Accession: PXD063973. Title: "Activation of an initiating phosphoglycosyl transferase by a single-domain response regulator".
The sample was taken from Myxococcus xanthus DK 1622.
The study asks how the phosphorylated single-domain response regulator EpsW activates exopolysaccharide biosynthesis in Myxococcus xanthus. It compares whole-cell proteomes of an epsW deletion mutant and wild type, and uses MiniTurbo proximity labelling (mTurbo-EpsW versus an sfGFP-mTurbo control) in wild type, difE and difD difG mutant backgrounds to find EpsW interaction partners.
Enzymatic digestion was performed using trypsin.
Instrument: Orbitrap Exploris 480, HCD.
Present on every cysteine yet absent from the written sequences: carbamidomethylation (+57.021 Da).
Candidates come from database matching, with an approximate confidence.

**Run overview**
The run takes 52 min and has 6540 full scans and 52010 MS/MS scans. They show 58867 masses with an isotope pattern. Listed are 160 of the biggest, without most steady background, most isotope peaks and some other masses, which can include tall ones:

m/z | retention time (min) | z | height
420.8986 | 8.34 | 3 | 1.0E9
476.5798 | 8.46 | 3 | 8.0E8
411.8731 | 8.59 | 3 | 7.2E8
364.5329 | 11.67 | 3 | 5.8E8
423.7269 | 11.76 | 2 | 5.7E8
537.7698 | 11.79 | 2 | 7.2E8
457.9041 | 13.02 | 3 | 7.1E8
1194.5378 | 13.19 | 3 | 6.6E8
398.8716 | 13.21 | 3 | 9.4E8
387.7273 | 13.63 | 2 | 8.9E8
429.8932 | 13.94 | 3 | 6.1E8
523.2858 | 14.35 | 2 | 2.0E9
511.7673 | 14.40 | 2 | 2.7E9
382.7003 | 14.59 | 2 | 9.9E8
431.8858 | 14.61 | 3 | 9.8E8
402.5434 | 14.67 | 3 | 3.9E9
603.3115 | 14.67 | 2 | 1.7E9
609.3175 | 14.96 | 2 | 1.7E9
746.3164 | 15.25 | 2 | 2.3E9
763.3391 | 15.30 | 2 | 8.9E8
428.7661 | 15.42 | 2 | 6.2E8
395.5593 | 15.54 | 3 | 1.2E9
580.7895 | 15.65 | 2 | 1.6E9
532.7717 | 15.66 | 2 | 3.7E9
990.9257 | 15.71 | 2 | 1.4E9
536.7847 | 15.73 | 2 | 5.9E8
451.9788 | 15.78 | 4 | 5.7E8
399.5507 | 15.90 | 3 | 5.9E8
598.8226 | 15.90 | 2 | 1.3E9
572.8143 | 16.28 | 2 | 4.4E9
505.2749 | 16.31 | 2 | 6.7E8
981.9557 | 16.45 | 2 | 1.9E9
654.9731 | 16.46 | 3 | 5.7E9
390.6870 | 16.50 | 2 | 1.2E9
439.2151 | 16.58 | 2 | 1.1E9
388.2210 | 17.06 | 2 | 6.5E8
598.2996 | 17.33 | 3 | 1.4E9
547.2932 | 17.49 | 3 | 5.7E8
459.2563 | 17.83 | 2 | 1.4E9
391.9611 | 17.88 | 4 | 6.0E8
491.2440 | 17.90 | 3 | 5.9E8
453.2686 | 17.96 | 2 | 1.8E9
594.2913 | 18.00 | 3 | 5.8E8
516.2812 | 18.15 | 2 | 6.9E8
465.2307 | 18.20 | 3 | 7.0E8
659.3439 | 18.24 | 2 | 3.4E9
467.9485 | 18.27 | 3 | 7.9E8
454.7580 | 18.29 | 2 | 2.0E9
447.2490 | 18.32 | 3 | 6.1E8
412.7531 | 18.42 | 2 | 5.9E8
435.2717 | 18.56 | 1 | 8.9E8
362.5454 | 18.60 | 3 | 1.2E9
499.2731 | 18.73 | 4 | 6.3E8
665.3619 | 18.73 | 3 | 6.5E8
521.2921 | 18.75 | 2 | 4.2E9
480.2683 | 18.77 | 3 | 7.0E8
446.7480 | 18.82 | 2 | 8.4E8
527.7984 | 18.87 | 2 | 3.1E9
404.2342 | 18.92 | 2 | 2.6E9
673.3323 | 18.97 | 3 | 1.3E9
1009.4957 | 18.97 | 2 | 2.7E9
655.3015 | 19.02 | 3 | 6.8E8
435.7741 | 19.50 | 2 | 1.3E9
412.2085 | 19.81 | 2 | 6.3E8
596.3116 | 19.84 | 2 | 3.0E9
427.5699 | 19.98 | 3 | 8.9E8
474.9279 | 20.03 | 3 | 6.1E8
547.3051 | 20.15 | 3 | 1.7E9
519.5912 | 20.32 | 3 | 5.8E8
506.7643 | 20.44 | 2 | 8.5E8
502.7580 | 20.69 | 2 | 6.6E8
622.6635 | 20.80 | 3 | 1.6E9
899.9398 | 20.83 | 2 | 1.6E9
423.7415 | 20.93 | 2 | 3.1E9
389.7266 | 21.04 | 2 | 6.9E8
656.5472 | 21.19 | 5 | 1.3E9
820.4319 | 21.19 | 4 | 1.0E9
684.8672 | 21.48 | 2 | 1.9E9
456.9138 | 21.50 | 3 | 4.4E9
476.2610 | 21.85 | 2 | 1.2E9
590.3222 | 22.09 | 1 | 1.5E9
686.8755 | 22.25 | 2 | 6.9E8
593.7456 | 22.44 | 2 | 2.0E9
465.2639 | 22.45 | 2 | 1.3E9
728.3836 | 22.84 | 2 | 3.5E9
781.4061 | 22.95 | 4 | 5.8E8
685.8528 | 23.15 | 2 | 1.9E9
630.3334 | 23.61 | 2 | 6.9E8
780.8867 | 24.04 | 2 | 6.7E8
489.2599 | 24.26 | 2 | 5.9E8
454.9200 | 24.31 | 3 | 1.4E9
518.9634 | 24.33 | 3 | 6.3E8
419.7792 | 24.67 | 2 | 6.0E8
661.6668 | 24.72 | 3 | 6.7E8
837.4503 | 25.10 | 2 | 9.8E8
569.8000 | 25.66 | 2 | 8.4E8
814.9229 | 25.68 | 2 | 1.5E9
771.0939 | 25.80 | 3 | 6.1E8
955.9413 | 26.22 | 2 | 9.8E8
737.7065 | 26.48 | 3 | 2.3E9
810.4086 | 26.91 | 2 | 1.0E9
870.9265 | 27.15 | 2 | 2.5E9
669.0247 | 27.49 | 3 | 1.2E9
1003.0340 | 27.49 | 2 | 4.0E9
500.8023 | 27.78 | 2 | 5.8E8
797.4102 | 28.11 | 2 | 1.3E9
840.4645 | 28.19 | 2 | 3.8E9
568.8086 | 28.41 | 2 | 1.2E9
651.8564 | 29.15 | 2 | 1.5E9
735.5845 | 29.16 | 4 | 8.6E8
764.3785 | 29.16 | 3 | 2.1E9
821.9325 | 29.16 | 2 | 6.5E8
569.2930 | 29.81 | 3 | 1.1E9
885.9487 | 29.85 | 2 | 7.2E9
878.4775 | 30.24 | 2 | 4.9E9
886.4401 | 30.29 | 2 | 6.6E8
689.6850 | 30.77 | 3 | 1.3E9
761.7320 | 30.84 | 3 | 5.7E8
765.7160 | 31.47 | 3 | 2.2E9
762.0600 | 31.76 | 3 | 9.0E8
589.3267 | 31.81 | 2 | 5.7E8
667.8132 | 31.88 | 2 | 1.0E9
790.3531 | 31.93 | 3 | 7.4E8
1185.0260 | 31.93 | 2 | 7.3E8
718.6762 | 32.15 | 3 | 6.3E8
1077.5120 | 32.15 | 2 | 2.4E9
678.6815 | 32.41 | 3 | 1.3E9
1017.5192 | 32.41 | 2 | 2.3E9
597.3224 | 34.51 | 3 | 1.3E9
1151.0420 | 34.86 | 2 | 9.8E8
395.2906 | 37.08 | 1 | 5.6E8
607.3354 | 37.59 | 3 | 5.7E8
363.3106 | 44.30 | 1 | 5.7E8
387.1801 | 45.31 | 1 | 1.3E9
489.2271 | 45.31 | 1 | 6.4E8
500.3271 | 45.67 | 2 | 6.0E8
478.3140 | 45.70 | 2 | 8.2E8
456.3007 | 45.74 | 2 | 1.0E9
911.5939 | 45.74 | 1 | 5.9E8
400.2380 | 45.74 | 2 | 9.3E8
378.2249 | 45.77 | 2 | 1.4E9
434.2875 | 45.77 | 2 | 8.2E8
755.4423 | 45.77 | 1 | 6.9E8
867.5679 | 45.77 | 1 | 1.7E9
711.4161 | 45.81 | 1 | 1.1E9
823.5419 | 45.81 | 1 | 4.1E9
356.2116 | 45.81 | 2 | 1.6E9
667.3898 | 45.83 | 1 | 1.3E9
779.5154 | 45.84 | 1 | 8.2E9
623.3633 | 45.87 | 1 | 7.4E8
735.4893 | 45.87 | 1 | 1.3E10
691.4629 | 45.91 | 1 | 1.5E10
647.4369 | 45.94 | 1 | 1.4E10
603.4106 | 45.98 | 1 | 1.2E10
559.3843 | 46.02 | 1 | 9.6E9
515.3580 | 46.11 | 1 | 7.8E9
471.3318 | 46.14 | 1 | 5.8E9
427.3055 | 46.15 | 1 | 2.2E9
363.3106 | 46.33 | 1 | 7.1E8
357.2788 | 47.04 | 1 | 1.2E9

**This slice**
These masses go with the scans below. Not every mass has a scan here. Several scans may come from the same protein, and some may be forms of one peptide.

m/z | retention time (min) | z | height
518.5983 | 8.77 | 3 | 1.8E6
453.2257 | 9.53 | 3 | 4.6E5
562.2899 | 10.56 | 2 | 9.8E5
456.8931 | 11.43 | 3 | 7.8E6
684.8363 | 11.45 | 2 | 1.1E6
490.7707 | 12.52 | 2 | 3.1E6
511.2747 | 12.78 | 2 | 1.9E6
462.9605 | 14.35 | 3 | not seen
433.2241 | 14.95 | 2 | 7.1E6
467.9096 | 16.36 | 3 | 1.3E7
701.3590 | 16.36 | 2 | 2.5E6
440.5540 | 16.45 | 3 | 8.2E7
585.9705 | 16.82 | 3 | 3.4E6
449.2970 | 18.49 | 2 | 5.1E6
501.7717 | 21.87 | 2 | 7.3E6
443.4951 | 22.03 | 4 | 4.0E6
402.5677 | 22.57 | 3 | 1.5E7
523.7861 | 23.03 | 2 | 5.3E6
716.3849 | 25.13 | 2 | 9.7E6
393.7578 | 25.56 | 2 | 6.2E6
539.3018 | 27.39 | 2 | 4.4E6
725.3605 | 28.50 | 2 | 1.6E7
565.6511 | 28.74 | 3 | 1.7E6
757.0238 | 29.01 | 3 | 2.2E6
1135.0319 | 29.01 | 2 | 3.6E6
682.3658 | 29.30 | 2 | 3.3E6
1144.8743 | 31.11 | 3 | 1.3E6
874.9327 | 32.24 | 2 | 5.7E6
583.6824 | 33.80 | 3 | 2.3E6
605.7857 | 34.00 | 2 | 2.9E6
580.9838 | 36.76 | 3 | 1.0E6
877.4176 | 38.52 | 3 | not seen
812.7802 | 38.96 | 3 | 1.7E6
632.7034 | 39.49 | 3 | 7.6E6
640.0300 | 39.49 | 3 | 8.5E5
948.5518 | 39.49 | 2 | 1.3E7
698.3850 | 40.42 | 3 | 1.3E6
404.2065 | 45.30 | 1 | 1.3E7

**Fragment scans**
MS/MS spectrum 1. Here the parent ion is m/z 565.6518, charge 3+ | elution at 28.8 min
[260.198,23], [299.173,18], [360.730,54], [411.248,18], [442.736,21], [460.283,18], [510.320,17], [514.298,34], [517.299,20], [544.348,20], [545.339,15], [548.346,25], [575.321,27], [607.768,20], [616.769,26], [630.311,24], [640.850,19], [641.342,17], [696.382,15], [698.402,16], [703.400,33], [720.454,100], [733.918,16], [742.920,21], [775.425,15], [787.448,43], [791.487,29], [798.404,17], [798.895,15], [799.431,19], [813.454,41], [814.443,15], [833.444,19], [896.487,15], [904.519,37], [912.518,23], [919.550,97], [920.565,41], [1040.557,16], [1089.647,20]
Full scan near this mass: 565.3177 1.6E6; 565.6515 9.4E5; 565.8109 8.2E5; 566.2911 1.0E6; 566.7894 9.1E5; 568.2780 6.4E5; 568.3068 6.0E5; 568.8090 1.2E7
Peak annotations:
720.454,y6
919.550,y9
360.730,y6 2+
791.487,y7
1089.647,y11
460.283,y9 2+
411.248,y3
299.173,internal AGIG
510.320,y4
545.339,y11 2+
Peptide: LDFGTAGIGAAPIVHVR picked at isotope +1
Confidence in the match: 0.90

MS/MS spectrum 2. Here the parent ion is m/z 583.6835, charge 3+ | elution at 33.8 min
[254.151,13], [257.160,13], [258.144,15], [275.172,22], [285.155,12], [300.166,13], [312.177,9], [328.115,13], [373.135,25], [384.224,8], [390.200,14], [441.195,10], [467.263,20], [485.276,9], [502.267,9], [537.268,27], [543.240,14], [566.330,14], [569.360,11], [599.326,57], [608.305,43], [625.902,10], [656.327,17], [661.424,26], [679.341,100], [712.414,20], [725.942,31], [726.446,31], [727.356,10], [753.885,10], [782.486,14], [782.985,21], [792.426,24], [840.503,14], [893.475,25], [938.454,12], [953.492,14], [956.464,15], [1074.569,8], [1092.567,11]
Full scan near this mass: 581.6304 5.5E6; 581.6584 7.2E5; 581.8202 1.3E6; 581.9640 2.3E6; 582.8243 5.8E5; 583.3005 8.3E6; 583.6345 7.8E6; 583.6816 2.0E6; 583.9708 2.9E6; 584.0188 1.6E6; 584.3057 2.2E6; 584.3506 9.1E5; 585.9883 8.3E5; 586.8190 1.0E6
Peak annotations:
599.326,y6
726.446,y14 2+ iso1
725.942,y14 2+
661.424,y13 2+
782.985,y15 2+ iso1
712.414,y7
782.486,y15 2+
840.503,y8
300.166,y6 2+
569.360,y11 2+
625.902,y12 2+
502.267,y5
Peptide: ANIEALLALKLPGAAQR
Confidence in the match: 0.99
Looks chimeric with: AVNEEIAQTLAAFDQK, charge 3, m/z 583.30; its peaks: y2 275.172, b3 285.155, y3 390.200, y4 537.268, b5 543.240, y5 608.305, b6 656.327, y6 679.341, y7 792.426, y8 893.475, b9 956.464, y10 1092.567

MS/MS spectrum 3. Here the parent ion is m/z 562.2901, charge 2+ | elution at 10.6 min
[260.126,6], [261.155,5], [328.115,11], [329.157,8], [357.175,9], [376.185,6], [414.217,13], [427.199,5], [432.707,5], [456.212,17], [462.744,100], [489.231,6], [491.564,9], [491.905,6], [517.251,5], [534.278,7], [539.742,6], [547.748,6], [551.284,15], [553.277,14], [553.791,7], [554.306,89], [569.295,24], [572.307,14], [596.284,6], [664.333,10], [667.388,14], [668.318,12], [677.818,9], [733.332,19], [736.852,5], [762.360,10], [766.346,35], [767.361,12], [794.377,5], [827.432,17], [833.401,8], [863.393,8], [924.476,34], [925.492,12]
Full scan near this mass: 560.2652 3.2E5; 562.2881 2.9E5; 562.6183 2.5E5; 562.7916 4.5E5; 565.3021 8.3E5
Peak annotations:
462.744,y10 2+
924.476,y10
827.432,y9
553.277,prec-H2O 2+
572.307,y6
414.217,y9 2+
357.175,y8-NH3 2+
376.185,y4
261.155,y3
Peptide: QAPPSAPVDKGG
Confidence in the match: 0.90

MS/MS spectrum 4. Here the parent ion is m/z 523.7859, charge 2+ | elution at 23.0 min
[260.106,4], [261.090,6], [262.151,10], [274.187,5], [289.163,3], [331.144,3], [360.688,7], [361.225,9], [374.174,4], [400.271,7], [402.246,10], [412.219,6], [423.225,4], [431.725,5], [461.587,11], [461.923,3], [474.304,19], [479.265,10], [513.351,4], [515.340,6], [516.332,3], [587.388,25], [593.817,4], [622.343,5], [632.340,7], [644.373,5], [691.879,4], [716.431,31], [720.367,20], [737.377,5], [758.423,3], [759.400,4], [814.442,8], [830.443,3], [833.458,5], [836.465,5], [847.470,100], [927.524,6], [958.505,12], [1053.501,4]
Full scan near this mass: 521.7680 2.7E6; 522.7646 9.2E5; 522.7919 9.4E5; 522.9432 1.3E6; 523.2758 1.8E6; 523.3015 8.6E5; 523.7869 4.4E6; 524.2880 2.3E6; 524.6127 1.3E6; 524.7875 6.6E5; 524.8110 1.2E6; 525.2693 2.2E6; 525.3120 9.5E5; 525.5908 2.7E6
Peak annotations:
847.470,y7
716.431,y6
587.388,y5
474.304,y4
958.505,y8-NH3
479.265,y8-H2O 2+
262.151,y2
261.090,internal ME
374.174,internal MEL
260.106,internal QM
830.443,y7-NH3
331.144,b3
Peptide: AQMELLVSR
Confidence in the match: 0.99
Looks chimeric with: KGEPPLDADEILNR, charge 3, m/z 522.94; its peaks: y2 289.163, y3 402.246, b4 412.219, y5 644.373, y6 759.400

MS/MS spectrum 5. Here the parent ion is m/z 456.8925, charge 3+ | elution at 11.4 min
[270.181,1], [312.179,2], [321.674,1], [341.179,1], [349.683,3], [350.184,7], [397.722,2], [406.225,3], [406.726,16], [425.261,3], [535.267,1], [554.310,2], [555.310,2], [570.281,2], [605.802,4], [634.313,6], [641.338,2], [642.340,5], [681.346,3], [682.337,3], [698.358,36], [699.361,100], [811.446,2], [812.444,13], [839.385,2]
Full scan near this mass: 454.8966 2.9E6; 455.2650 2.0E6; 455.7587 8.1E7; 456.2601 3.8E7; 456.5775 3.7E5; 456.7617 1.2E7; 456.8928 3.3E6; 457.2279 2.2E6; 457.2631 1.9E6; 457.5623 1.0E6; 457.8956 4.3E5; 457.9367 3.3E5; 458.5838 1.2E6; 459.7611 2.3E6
Peak annotations:
634.313,y12 2+
605.802,y11 2+
641.338,b7-H2O
839.385,y7
570.281,y10 2+
Peptide: TGAATKEDDFVSK
Confidence in the match: 0.90
Looks chimeric with: VIGSELHR, charge 2, m/z 455.76; its peaks: b3 270.181, y2 312.179, y3 425.261, y6 698.358, y7 811.446

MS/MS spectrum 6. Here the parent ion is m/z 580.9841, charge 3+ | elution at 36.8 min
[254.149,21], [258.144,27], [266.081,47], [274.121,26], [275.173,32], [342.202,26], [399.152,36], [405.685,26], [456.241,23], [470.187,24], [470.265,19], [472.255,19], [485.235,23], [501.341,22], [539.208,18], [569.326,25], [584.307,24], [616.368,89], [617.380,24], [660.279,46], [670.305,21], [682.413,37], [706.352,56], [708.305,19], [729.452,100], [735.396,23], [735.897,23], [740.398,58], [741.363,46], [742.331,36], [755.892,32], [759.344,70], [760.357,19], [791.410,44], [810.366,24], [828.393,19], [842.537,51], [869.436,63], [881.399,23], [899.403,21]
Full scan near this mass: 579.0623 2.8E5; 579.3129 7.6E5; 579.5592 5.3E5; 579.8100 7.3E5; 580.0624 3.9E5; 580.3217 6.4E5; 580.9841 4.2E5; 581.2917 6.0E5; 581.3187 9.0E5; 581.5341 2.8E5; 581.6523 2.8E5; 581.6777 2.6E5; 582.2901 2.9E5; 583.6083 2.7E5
Peak annotations:
729.452,y6
616.368,y5
842.537,y7
399.152,internal PEGD
275.173,y2
258.144,y2-NH3
342.202,internal LLD
810.366,b9-H2O
470.187,internal PEGDA
881.399,b10-H2O
735.897,y14 2+ iso1
735.396,y14 2+
501.341,y4
254.149,b3-H2O
670.305,b7
899.403,b10
470.265,internal DLIQ
Peptide: ISAPEGDASALLDLIQK
Confidence in the match: 0.90
Looks chimeric with: CQSVANVIEGVVLEHS, charge 3, m/z 580.96; its peaks: y4 485.235, y5 584.307, b6 660.279, y7 740.398, b7 759.344, y8 869.436

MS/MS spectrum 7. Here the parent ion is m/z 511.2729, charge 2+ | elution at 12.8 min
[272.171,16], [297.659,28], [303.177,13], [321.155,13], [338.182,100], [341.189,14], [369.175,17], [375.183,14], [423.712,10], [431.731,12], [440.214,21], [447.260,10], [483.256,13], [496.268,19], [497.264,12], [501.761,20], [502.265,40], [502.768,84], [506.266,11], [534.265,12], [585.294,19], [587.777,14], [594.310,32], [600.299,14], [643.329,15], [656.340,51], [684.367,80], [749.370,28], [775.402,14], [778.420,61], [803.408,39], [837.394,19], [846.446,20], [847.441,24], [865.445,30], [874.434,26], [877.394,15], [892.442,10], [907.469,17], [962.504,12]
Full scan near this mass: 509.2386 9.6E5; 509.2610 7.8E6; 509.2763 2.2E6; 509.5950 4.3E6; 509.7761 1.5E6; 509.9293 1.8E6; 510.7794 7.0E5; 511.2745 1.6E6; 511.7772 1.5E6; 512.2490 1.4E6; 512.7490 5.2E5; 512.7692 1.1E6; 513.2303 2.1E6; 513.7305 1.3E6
Peak annotations:
338.182,y2
502.768,prec-NH3 2+
684.367,b6
778.420,y6
502.265,prec-H2O 2+
865.445,y7
847.441,b7
341.189,b3
321.155,y2-NH3
Peptide: RSPLTEYR
Confidence in the match: 0.60
Alternative assignments: something else (prob. 0.40)

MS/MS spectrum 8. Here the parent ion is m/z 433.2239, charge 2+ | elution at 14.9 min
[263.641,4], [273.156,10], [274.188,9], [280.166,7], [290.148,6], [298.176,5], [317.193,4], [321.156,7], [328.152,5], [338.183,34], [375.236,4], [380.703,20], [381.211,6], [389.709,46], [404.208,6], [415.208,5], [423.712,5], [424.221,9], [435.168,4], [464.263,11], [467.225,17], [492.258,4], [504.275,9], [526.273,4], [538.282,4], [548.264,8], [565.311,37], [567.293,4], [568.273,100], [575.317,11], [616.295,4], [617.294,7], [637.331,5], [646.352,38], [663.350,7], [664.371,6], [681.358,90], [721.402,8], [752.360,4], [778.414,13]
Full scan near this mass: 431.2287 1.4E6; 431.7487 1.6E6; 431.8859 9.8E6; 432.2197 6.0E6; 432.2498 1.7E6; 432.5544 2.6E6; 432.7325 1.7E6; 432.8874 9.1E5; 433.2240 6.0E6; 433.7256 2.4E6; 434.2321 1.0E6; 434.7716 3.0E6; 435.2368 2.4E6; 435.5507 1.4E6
Peak annotations:
568.273,y4
681.358,y5
389.709,y6 2+
338.183,y2
380.703,y6-H2O 2+
467.225,y3
778.414,y6
424.221,prec-H2O 2+
280.166,b3-H2O
663.350,y5-H2O
321.156,y2-NH3
381.211,b4-H2O
298.176,b3
Peptide: SPLTEYR
Confidence in the match: 0.99

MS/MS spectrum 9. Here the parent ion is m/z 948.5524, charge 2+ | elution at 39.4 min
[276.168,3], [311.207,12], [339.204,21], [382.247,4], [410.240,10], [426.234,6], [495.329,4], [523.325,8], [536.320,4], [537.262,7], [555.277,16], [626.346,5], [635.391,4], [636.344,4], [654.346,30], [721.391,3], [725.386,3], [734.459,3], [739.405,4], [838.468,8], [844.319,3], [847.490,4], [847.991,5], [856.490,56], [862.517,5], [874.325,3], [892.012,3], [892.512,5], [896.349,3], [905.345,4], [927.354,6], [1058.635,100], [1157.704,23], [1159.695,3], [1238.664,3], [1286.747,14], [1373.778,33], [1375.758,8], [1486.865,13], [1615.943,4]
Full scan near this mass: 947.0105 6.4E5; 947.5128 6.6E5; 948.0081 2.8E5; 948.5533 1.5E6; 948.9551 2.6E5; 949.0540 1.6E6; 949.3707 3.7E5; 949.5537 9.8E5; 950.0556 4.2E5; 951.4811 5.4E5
Peak annotations:
1058.635,y9
856.490,y16 2+
1373.778,y12
1157.704,y10
339.204,b4
555.277,internal PGALSE
1286.747,y11
1486.865,y13
311.207,a4
410.240,b5
838.468,b9
523.325,b6
426.234,internal PGALS
892.512,y17 2+ iso1
862.517,y7
847.991,y16-H2O 2+ iso1
536.320,y4
382.247,a5
495.329,a6
847.490,y16-H2O 2+
635.391,y5
739.405,b8
892.012,y17 2+
276.168,y2
734.459,y6
721.391,b8-H2O
Peptide: LAPGALSEVPVQVVFLTR
Confidence in the match: 0.99

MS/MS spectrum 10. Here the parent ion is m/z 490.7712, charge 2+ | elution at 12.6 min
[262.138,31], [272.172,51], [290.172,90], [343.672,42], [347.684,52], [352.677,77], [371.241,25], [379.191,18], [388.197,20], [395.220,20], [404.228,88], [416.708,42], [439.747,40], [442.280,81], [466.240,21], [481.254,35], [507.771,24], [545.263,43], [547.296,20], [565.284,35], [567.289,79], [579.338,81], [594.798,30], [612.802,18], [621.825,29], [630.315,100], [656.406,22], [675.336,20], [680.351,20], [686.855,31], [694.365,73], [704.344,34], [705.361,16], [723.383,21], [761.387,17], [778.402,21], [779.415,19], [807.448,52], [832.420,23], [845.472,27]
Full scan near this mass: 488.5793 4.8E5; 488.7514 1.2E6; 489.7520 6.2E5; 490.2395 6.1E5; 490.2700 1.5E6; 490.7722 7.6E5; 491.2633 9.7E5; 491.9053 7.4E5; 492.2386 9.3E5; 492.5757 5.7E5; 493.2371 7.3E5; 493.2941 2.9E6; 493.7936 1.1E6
Peak annotations:
290.172,y5 2+
404.228,y7 2+
442.280,y4
579.338,y5
694.365,y6
347.684,y6 2+
807.448,y7
272.172,y2
439.747,y8 2+
371.241,y3
395.220,y7-H2O 2+
Peptide: TALDHAVPR picked at isotope +1
Confidence in the match: 0.99

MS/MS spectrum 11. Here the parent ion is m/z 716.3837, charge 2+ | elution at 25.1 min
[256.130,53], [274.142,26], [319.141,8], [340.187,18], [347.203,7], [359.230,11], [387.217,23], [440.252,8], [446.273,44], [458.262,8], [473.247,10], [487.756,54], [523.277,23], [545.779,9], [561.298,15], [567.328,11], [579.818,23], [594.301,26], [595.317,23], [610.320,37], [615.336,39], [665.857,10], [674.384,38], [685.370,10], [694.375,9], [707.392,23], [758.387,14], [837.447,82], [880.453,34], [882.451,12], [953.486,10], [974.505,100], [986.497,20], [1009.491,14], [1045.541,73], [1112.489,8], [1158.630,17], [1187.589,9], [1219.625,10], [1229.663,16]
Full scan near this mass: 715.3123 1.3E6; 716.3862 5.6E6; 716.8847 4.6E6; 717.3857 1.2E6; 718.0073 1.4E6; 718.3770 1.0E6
Peak annotations:
974.505,y8
837.447,y7
1045.541,y9
487.756,y8 2+
256.130,b3-H2O
446.273,y4
615.336,y11 2+
674.384,y6
274.142,b3
523.277,y9 2+
595.317,b6
579.818,y10 2+
986.497,b9
1158.630,y10
1229.663,y11
561.298,y5
758.387,b7
567.328,a6
665.857,y12 2+
458.262,b5
440.252,b5-H2O
347.203,y3
Peptide: TTALAHYLDVATR
Confidence in the match: 0.99

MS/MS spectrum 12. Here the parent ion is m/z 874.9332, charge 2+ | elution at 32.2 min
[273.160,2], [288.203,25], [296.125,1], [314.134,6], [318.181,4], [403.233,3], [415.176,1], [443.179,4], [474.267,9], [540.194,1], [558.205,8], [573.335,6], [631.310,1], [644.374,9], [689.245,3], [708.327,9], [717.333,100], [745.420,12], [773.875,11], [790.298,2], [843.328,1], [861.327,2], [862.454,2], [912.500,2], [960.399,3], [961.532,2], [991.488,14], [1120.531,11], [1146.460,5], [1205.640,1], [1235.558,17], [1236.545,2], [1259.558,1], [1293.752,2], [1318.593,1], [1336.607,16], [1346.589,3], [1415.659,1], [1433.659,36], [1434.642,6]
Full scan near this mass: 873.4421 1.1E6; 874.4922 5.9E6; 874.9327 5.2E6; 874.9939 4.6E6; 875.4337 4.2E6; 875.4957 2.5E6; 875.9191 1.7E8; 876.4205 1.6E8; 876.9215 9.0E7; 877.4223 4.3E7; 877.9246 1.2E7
Peak annotations:
288.203,y2
862.454,y8
961.532,y9
1205.640,y11
Peptide: EADEVMLVTN(+0.98)GGMLIR
Confidence in the match: 0.30
Alternative assignments: something else (prob. 0.70)

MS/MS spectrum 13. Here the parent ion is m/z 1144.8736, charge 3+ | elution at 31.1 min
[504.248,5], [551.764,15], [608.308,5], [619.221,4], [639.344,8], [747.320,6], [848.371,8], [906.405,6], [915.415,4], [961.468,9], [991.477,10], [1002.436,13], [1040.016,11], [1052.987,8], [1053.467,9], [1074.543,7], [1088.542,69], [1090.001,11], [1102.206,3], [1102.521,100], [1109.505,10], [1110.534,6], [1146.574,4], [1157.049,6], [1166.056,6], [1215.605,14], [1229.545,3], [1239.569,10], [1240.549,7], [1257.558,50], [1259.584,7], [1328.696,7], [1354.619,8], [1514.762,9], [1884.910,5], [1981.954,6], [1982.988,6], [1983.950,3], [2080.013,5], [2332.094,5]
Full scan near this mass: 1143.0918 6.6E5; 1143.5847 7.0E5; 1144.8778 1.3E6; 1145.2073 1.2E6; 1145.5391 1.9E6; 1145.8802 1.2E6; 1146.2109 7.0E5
Peak annotations:
1102.521,y9
1088.542,y20 2+
1257.558,b13
551.764,y9 2+
1215.605,y10
1002.436,b10
1040.016,y19 2+
991.477,y18 2+
1109.505,b23 2+
1239.569,b13-H2O
1514.762,y13
1354.619,b14
1052.987,b22 2+
1328.696,y11
1240.549,b13-NH3
1981.954,y18
1157.049,b24-H2O 2+
1166.056,b24 2+
747.320,b7
906.405,y7
608.308,y10 2+
504.248,internal PPPPD
1884.910,y17
915.415,b9
619.221,b6
Peptide: ADDTTDKPASPSAPPPPDSAGELIPVNIEDEMR
Confidence in the match: 0.90

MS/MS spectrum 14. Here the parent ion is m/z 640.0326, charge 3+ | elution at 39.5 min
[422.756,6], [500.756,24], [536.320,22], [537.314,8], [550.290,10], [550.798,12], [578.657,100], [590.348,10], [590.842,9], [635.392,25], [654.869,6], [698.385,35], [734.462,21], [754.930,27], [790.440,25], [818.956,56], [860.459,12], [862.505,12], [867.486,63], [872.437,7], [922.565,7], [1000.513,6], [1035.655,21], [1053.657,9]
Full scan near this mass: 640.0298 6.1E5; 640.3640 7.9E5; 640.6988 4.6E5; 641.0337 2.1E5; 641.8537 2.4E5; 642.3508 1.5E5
Compared with scan 9, the neutral mass is about 21.99 Da heavier. The peaks in common include scan 9's y4, y5, y6 and y7. Shifted by that mass, divided by the ion's charge: that scan's b9 to 860.459, y16 2+ to 867.486.
Peak annotations:
578.657,y16 3+
867.486,y16 2+
818.956,y15 2+
698.385,y12 2+
754.930,y13 2+
635.392,y5
790.440,y14 2+
536.320,y4
734.462,y6
860.459,b9
862.505,y7
654.869,y11 2+
422.756,y7-H2O 2+
Peptide: LAPGALSEVPVQVVFLTR + a sodium ion in place of a proton (+21.982 Da) (site open)
Confidence in the match: 0.90

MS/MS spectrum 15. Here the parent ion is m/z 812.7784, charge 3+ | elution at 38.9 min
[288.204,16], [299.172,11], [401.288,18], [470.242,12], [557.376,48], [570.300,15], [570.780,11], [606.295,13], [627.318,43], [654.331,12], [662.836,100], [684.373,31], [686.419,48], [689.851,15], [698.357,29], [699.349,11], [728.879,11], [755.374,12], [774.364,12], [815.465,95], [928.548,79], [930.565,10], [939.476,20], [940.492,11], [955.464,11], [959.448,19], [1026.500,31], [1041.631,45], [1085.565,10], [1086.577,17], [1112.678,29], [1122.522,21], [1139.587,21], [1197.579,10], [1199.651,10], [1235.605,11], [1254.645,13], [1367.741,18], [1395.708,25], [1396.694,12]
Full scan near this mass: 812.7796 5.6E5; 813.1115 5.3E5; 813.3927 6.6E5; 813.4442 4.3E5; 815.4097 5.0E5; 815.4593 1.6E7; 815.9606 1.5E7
Peak annotations:
662.836,b13 2+
815.465,y7
928.548,y8
686.419,y6
557.376,y5
1041.631,y9
627.318,b12 2+
1026.500,b10
698.357,b14 2+
1112.678,y10
1395.708,b14
1139.587,b11
401.288,y3
288.204,y2
570.300,b11 2+
689.851,b14-NH3 2+
654.331,b13-NH3 2+
299.172,internal LAN
1235.605,b12-H2O
940.492,b18 2+
955.464,b9
Peptide: ALANEHAFTALNAALLEEGVLLR
Confidence in the match: 0.99

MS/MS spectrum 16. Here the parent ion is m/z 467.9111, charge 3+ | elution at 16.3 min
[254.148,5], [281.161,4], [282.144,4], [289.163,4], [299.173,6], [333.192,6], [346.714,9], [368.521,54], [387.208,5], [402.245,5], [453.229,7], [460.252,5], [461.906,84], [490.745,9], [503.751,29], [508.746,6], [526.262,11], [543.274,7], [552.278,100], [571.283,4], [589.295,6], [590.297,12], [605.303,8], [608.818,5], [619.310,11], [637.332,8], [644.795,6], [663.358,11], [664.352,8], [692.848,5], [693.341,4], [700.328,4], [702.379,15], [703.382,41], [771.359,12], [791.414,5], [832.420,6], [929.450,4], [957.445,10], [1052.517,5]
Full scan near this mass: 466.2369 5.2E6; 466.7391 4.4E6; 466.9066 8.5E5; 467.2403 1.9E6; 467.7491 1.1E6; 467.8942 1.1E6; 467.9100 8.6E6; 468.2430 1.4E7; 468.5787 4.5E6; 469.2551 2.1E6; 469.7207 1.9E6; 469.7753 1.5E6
Peak annotations:
552.278,y9 2+
461.906,prec-H2O 3+
368.521,y9 3+
503.751,y8 2+
526.262,b10-H2O 2+
490.745,b9-H2O 2+
637.332,y11 2+
453.229,y7 2+
543.274,y9-H2O 2+
333.192,y2
299.173,b3
387.208,y3-NH3
608.818,y10 2+
282.144,b3-NH3
571.283,internal PTTRD
281.161,b3-H2O
700.328,internal PTTRDE
Peptide: QGLPTTRDEAWK
Confidence in the match: 0.99

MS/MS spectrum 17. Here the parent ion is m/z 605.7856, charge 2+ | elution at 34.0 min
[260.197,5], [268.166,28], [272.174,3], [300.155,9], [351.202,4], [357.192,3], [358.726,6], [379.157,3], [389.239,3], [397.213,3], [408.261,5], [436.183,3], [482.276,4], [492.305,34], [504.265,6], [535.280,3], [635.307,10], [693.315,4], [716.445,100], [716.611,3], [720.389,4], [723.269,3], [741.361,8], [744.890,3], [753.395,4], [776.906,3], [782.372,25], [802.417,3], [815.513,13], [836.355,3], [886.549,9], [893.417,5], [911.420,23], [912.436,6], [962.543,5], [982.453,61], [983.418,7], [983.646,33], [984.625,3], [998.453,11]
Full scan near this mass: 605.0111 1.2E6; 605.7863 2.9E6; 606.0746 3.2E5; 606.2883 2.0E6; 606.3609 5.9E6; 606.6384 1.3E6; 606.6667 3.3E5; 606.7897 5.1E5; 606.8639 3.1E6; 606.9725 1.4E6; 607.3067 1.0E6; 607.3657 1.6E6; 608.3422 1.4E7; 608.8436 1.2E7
Peak annotations:
982.453,y8
782.372,y6
911.420,y7
635.307,y5
300.155,b3
504.265,y4
260.197,y2
389.239,y3
Peptide: DIAEFMDELK
Confidence in the match: 0.99

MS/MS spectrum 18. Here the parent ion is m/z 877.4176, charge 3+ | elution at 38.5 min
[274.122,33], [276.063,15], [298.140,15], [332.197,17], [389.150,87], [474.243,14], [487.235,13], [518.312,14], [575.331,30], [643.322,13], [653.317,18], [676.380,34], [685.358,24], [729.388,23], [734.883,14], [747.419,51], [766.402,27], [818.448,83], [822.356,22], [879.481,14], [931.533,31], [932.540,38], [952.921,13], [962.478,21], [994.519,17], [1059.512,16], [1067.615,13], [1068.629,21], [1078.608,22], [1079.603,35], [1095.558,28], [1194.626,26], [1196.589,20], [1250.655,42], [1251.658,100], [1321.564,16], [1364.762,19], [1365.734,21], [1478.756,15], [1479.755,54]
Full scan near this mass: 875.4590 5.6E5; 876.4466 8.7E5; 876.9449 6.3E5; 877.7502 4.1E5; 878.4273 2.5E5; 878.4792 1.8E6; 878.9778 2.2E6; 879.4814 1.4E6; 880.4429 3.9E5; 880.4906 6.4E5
Peak annotations:
1095.558,y9
766.402,y6
1196.589,y10
653.317,y5
332.197,b3
994.519,y8
1321.564,b13
879.481,y7
Peptide: ALFVENGDSDSEGLTTDIITEFEK
Confidence in the match: 0.90
Looks chimeric with: LCDLGDFLAATGPVFR, charge 2, m/z 876.45; its peaks: b2 274.122, b3 389.150, y4 518.312, y5 575.331, y6 676.380, y7 747.419, y8 818.448, y9 931.533, y10 1078.608, y12 1250.655

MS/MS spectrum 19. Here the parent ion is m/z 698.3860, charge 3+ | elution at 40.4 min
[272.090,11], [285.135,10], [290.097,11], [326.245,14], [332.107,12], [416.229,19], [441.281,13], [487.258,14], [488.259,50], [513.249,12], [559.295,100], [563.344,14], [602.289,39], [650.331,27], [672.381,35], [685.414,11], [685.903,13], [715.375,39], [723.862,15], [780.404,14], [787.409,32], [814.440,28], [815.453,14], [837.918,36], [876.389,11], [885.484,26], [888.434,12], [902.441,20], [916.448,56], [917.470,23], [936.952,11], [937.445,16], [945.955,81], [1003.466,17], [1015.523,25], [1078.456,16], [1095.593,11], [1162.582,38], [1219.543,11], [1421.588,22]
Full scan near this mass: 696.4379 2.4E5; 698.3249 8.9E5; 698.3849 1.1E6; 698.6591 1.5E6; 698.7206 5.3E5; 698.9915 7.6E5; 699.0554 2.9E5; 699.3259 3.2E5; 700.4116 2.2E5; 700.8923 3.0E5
Peak annotations:
715.375,y7
602.289,y6
814.440,y8
885.484,y9
416.229,y4
326.245,b3
487.258,y5
1095.593,b11
Peptide: LLVPDAAMGLNLAVLDAGSPR
Confidence in the match: 0.90
Looks chimeric with: SDSEDLFHFVEDIANQAR, charge 3, m/z 698.32; its peaks: b3 290.097, y4 488.259, y5 559.295, y6 672.381, y7 787.409, y8 916.448, y9 1015.523, b9 1078.456, y10 1162.582, b12 1421.588

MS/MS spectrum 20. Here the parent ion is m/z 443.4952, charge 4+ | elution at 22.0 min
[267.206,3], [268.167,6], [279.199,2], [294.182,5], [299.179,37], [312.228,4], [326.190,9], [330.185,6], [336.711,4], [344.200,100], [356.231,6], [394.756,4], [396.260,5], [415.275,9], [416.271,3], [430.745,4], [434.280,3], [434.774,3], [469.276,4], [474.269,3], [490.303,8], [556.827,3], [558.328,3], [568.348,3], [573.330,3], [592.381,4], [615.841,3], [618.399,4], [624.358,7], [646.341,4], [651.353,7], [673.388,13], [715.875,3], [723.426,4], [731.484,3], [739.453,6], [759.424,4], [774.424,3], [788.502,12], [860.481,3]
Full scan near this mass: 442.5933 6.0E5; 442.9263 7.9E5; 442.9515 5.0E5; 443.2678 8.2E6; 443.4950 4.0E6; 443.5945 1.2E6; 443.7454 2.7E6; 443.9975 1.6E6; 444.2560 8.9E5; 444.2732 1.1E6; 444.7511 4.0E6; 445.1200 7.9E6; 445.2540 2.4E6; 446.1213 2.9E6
Peak annotations:
651.353,y13 2+
624.358,y6
723.426,y7
430.745,y8 2+
615.841,y12 2+
715.875,y14 2+
558.328,y11 2+
860.481,y8
Peptide: LQVEADAALHVGALHAR
Confidence in the match: 0.90

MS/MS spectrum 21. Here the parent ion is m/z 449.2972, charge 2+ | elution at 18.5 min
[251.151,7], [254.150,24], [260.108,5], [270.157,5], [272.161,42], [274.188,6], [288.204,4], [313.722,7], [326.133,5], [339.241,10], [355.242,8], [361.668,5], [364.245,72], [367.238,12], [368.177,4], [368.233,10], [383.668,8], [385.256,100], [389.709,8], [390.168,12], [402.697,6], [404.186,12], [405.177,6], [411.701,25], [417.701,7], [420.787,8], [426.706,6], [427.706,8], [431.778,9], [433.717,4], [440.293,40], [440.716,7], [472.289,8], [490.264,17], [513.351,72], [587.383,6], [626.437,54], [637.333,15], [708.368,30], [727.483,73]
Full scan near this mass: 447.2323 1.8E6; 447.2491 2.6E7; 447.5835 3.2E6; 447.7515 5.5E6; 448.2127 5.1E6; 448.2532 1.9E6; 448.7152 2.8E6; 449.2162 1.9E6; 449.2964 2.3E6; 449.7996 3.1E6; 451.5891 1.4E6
Peak annotations:
385.256,y3
727.483,y6
364.245,y6 2+
513.351,y4
626.437,y5
272.161,b3
440.293,prec-H2O 2+
254.150,b3-H2O
367.238,b4-H2O
339.241,internal LKP
368.233,y3-NH3
355.242,y6-H2O 2+
420.787,y7 2+
313.722,y5 2+
288.204,y2
Peptide: GLTLKPLR
Confidence in the match: 0.99

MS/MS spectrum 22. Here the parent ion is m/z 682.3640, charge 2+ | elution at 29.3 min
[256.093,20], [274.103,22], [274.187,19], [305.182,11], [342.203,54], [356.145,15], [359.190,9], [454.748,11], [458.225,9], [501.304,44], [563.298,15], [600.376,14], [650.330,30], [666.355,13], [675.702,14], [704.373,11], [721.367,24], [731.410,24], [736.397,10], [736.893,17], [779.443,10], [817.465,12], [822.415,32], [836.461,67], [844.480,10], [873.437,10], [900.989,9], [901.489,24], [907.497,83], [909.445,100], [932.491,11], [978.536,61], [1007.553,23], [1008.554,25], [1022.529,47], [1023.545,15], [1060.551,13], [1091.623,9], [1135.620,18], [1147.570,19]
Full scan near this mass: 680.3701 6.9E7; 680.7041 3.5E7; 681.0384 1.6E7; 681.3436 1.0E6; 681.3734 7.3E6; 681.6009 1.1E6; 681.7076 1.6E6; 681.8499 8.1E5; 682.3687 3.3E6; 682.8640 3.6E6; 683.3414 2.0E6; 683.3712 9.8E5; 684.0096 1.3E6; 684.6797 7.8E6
Peak annotations:
909.445,y9
342.203,b3
1022.529,y10
822.415,y8
650.330,y6
721.367,y7
1135.620,y11
563.298,y5
Peptide: DILLSTASGMSIR
Confidence in the match: 0.99
Looks chimeric with: AFSGADIEAVMVR, charge 2, m/z 683.34; its peaks: y2 274.187, y6 704.373, y7 817.465, y8 932.491, y10 1060.551

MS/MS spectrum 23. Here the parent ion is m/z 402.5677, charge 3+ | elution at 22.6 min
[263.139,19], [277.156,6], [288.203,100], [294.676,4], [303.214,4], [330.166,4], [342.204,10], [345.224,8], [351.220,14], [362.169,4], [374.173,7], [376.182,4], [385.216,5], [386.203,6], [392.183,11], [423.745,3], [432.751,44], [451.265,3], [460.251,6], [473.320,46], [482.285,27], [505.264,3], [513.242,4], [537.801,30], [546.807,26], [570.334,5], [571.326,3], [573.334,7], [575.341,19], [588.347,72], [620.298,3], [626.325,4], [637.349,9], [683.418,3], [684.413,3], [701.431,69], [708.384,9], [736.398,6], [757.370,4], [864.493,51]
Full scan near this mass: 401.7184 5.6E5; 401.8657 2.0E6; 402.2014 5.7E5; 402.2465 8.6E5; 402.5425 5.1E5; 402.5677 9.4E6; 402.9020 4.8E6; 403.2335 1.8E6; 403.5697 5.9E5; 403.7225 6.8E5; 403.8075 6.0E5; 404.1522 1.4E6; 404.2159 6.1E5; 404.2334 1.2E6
Peak annotations:
588.347,y5
701.431,y6
864.493,y7
473.320,y4
432.751,y7 2+
537.801,y9-H2O 2+
482.285,y8 2+
546.807,y9 2+
263.139,internal VY
351.220,y6 2+
392.183,internal EVY
342.204,b3
374.173,internal EVY-H2O
277.156,internal YL
570.334,y5-H2O
294.676,y5 2+
303.214,y2
571.326,y5-NH3
683.418,y6-H2O
505.264,b4
423.745,y7-H2O 2+
Peptide: IEVYLDGLRK
Confidence in the match: 0.99
Looks chimeric with: AFDLMLHNDK, charge 3, m/z 401.87; its peaks: y3 376.182, y4 513.242, y5 626.325, y6 757.370

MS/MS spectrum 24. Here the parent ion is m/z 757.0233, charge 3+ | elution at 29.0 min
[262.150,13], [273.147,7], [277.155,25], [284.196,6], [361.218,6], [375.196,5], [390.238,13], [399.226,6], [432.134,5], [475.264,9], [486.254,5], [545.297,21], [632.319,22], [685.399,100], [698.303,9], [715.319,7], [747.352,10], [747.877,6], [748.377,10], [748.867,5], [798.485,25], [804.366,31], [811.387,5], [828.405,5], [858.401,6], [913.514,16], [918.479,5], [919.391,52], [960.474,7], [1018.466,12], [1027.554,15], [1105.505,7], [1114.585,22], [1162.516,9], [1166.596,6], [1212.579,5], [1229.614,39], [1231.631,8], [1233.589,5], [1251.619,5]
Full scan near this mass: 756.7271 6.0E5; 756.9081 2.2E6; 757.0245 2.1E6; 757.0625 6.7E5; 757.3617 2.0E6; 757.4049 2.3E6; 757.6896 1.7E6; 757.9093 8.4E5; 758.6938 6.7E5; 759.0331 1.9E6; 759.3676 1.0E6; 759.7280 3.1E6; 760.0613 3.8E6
Peak annotations:
919.391,y9
804.366,y8
277.155,b2
632.319,y6
390.238,b3
1018.466,y10
747.352,y7
1162.516,y12
273.147,y5 2+
1105.505,y11
960.474,b9
1233.589,b12-H2O
1251.619,b12
Peptide: YLLVDGQGNFGSVDGDSPAAMR
Confidence in the match: 0.99

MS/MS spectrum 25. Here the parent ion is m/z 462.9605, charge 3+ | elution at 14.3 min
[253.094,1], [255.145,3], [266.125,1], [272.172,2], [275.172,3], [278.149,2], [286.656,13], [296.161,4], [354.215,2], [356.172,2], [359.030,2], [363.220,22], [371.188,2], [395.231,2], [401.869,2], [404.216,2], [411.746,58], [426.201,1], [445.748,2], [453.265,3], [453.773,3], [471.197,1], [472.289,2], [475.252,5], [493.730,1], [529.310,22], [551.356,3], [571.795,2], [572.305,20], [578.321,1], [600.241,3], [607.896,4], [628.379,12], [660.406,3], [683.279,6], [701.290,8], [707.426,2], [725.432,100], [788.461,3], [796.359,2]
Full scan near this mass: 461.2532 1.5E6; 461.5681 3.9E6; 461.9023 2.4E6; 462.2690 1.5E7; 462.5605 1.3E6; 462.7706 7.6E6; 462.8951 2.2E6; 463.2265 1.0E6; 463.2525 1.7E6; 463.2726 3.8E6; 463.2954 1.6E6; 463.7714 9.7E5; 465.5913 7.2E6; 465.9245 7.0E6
Peak annotations: no assignments
Peptide: unassigned
Several fragments fit a peptide of similar m/z: AFHDETLPAEGAK, charge 3, m/z 462.56; its peaks: y3 275.172, b3 356.172, y4 404.216, b4 471.197, y5 475.252, y6 572.305, b5 600.241, b6 701.290

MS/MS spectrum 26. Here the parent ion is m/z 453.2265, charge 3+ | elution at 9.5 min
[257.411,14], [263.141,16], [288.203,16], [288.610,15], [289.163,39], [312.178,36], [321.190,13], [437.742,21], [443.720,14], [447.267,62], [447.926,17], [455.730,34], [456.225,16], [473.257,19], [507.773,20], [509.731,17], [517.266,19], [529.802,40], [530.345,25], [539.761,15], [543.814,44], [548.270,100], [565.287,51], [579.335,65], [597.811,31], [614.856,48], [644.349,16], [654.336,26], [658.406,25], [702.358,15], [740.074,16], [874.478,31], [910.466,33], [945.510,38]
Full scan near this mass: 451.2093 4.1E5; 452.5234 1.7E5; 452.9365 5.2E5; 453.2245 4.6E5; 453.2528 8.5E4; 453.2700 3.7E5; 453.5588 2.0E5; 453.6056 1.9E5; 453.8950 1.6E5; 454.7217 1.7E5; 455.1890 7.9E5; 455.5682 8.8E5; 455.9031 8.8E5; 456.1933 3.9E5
Peak annotations:
548.270,y10 2+
289.163,y2
455.730,y8 2+
910.466,y8
597.811,y11 2+
654.336,y5
263.141,b2
539.761,y10-NH3 2+
Peptide: YVGQGAQHLDNR
Confidence in the match: 0.99

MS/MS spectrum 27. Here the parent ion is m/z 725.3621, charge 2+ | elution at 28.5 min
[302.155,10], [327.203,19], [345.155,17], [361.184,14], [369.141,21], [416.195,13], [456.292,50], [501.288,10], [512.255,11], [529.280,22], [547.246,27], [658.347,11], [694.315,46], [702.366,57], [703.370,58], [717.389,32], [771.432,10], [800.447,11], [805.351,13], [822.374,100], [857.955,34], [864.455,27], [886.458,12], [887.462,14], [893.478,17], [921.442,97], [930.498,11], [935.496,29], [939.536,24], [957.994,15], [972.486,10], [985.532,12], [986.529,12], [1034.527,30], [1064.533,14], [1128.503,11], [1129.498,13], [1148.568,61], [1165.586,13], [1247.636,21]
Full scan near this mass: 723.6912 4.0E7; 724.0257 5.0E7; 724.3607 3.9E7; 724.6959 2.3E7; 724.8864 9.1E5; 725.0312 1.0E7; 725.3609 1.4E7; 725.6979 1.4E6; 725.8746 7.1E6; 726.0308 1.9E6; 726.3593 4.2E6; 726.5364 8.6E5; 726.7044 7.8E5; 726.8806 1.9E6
Peak annotations:
822.374,y7
921.442,y8
1148.568,y10
694.315,y6
1034.527,y9
547.246,y5
529.280,b5
1247.636,y11
327.203,internal VNL
361.184,y3
416.195,b4
805.351,y7-NH3
512.255,b5-NH3
501.288,a5
302.155,b3
Peptide: AMVNLVQFGEGER
Confidence in the match: 0.99
Looks chimeric with: EQEANGLSDLKVDISDPALR, charge 3, m/z 724.03; its peaks: y4 456.292, y6 658.347, y7 771.432, y8 886.458, y9 985.532

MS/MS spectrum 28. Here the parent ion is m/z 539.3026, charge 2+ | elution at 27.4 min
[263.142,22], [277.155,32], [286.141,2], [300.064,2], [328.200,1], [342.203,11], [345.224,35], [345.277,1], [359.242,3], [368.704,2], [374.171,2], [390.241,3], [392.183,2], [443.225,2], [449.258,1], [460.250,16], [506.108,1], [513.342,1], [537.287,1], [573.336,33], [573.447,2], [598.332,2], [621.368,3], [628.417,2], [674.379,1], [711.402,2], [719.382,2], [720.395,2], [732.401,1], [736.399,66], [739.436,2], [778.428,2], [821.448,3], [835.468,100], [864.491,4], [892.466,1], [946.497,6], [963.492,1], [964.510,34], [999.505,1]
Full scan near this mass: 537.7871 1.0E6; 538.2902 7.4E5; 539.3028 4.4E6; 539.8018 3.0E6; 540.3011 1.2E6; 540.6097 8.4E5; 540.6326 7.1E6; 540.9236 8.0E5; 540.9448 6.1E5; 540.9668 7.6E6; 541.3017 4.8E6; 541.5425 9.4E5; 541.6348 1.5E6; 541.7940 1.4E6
Compared with scan 23, this peptide measures about 128.09 Da lighter. The peaks in common include scan 23's b3. Shifted by that mass, divided by the ion's charge: scan 23's y4 to 345.224 (y3 here), y5 to 460.250 (y4 here), y6 to 573.336 (y5 here), y7 to 736.399 (y6 here), y7 2+ to 368.704 (y6 2+ here).
Peak annotations:
835.468,y7
736.399,y6
345.224,y3
964.510,y8
573.336,y5
277.155,internal YL
460.250,y4
342.203,b3
946.497,y8-H2O
392.183,internal EVY
286.141,internal LDG
374.171,internal EVY-H2O
443.225,y4-NH3
368.704,y6 2+
328.200,y3-NH3
Peptide: IEVYLDGLR
Confidence in the match: 0.99

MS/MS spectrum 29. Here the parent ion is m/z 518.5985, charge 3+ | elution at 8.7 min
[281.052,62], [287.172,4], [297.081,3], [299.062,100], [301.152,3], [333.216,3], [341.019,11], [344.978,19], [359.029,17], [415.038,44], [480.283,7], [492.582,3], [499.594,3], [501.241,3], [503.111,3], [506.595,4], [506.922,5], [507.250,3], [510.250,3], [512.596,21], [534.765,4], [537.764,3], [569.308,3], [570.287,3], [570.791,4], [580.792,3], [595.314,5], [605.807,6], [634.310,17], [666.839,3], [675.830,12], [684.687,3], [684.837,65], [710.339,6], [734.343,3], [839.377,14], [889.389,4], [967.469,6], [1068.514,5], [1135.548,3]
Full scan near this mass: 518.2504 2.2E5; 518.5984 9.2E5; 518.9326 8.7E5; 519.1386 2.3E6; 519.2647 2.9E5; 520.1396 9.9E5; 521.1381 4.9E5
Against scan 5, the neutral mass is about 185.12 Da heavier. Shared peaks include that scan's y7, y10 2+, y11 2+ and y12 2+.
Peak annotations:
684.837,y13 2+
512.596,prec-H2O 3+
634.310,y12 2+
839.377,y7
675.830,y13-H2O 2+
480.283,y4
605.807,y11 2+
710.339,y6
967.469,y8
595.314,y5
1068.514,y9
570.791,y10 2+ iso1
287.172,b3
534.765,y9 2+
569.308,b7-H2O
537.764,b11 2+
570.287,y10 2+
499.594,y14 3+
301.152,internal TGAA
333.216,y3
Peptide: GKTGAATKEDDFVSK
Confidence in the match: 0.99

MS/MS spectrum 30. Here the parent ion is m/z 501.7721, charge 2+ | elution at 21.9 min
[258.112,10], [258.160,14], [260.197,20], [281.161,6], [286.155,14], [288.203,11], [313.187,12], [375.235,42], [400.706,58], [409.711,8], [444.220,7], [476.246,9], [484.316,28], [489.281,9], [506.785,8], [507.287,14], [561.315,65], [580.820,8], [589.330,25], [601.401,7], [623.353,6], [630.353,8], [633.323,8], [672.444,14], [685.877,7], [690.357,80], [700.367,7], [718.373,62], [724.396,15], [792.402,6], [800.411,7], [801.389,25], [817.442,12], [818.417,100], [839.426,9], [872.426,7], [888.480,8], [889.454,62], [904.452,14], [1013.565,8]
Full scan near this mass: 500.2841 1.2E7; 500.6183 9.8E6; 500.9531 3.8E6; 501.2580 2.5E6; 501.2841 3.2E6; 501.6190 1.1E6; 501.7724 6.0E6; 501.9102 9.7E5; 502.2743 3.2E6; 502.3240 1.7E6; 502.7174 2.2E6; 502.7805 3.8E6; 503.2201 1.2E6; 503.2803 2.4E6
Peak annotations:
818.417,y6
690.357,y5
561.315,y4
889.454,y7
400.706,y6-H2O 2+
375.235,y3
801.389,y6-NH3
313.187,b3
288.203,y2
409.711,y6 2+
872.426,y7-NH3
800.411,y6-H2O
281.161,y4 2+
Peptide: LAQEWSLR
Confidence in the match: 0.99

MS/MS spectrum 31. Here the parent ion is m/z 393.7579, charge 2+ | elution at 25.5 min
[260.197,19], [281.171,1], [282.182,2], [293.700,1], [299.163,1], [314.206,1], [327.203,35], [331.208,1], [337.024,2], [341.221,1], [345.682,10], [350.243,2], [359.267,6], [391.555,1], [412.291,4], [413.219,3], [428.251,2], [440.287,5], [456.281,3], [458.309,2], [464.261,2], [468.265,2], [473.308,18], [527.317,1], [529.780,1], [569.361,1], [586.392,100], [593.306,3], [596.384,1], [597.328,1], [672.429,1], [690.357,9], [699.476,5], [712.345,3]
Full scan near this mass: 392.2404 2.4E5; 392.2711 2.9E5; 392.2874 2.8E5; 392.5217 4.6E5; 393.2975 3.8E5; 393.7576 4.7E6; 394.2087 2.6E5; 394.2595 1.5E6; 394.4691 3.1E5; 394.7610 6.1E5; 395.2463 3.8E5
Peak annotations:
586.392,y5
327.203,internal LNV
260.197,y2
473.308,y4
359.267,y3
440.287,internal LLNV
699.476,y6
456.281,y4-NH3
428.251,b4
350.243,y6 2+
527.317,b5
569.361,y5-NH3
293.700,y5 2+
341.221,internal LLN
314.206,b3
Peptide: SLLNVIK
Confidence in the match: 0.99

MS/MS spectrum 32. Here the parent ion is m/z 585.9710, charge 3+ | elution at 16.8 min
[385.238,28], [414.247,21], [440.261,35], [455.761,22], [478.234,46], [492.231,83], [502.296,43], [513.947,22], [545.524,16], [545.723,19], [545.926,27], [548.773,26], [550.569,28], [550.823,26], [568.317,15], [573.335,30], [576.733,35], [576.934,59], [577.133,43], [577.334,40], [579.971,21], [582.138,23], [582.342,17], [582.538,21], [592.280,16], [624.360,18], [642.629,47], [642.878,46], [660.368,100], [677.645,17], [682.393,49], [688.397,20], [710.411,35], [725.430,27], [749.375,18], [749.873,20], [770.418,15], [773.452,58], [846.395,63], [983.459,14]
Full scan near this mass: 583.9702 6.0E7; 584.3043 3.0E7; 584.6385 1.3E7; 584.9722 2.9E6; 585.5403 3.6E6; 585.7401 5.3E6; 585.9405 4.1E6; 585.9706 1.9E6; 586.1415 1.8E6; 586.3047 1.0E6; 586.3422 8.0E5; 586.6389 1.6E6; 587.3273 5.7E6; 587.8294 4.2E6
Peak annotations:
660.368,y6
492.231,b9 2+
846.395,b8
773.452,y7
502.296,y4
573.335,y5
548.773,b10 2+
513.947,y14 3+
455.761,y8 2+
579.971,prec-H2O 3+
770.418,y14 2+
983.459,b9
Peptide: TDVSRDTAHLSAVVER
Confidence in the match: 0.90

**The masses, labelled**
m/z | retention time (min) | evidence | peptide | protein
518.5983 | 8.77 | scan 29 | GKTGAATKEDDFVSK | gyrA
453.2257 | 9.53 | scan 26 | YVGQGAQHLDNR | sufD
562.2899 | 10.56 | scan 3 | QAPPSAPVDKGG | nrdR
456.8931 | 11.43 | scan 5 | TGAATKEDDFVSK | gyrA
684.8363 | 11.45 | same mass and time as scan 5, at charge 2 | TGAATKEDDFVSK | gyrA
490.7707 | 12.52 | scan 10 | TALDHAVPR picked at isotope +1 | sufD
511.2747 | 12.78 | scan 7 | RSPLTEYR (uncertain) | gyrA, if the peptide is right
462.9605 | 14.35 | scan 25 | unknown | -
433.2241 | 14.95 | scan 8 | SPLTEYR | gyrA
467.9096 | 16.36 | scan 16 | QGLPTTRDEAWK | sufD
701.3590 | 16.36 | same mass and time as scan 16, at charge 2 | QGLPTTRDEAWK | sufD
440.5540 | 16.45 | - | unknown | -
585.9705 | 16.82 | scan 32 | TDVSRDTAHLSAVVER | sufD
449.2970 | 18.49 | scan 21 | GLTLKPLR | sufD
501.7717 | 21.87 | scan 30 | LAQEWSLR | gyrA
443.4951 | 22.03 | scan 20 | LQVEADAALHVGALHAR | sufD
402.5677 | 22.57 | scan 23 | IEVYLDGLRK | Dps family protein (Q1DC09)
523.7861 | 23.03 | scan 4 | AQMELLVSR | gyrA
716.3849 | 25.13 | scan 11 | TTALAHYLDVATR | sufD
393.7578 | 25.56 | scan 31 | SLLNVIK | gyrA
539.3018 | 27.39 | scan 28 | IEVYLDGLR | Dps family protein (Q1DC09)
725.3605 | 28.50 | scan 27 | AMVNLVQFGEGER | gyrA
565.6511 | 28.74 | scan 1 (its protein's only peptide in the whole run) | LDFGTAGIGAAPIVHVR picked at isotope +1 | Immunity MXAN-0049 protein domain-containing protein (Q1DF19) (rests on one peptide)
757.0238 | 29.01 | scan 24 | YLLVDGQGNFGSVDGDSPAAMR | gyrA
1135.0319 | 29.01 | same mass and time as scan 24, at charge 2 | YLLVDGQGNFGSVDGDSPAAMR | gyrA
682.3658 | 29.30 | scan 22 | DILLSTASGMSIR | gyrA
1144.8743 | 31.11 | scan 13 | ADDTTDKPASPSAPPPPDSAGELIPVNIEDEMR | gyrA
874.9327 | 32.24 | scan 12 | EADEVMLVTN(+0.98)GGMLIR (only a guess) | gyrA, if the peptide is right
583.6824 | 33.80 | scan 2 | ANIEALLALKLPGAAQR | sufD
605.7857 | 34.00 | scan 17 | DIAEFMDELK | nrdR
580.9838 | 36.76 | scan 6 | ISAPEGDASALLDLIQK | holA
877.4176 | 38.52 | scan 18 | ALFVENGDSDSEGLTTDIITEFEK | Dps family protein (Q1DC09)
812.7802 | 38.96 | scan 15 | ALANEHAFTALNAALLEEGVLLR | sufD
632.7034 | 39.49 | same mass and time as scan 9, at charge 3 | LAPGALSEVPVQVVFLTR | sufD
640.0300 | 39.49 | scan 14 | LAPGALSEVPVQVVFLTR with a sodium ion in place of a proton (+21.982 Da) (unlocalised) | sufD
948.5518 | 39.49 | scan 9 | LAPGALSEVPVQVVFLTR | sufD
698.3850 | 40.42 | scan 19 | LLVPDAAMGLNLAVLDAGSPR | holA
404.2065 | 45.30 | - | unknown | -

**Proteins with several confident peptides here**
- Scans 2, 9, 10, 11, 14, 15, 16, 20, 21, 26 and 32: 10 peptides of FeS assembly protein SufD (sufD, Q1DD58). These scans cover residues 2-14, 42-53, 69-84, 112-119, 137-177, 236-252, 292-312 and 426-442 of its 446 residues.
- Scans 3 and 17: 2 peptides of Transcriptional repressor NrdR (nrdR, Q1D346). These scans cover residues 136-145 and 157-168 of its 168 residues.
- Scans 4, 5, 8, 13, 22, 24, 27, 29, 30 and 31: 10 peptides of DNA gyrase subunit A (gyrA, Q1DE91). These scans cover residues 2-34, 108-137, 453-461, 528-534, 583-589, 597-611, 649-661 and 724-736 of its 942 residues. Scans 7 and 12 may belong here too.
- Scans 6 and 19: 2 peptides of DNA-directed DNA polymerase (holA, Q1D8K5). These scans cover residues 41-61 and 171-187 of its 444 residues.
- Scans 18, 23 and 28: 3 peptides of Dps family protein (MXAN_1562, Q1DC09). These scans cover residues 112-121 and 124-147 of its 158 residues.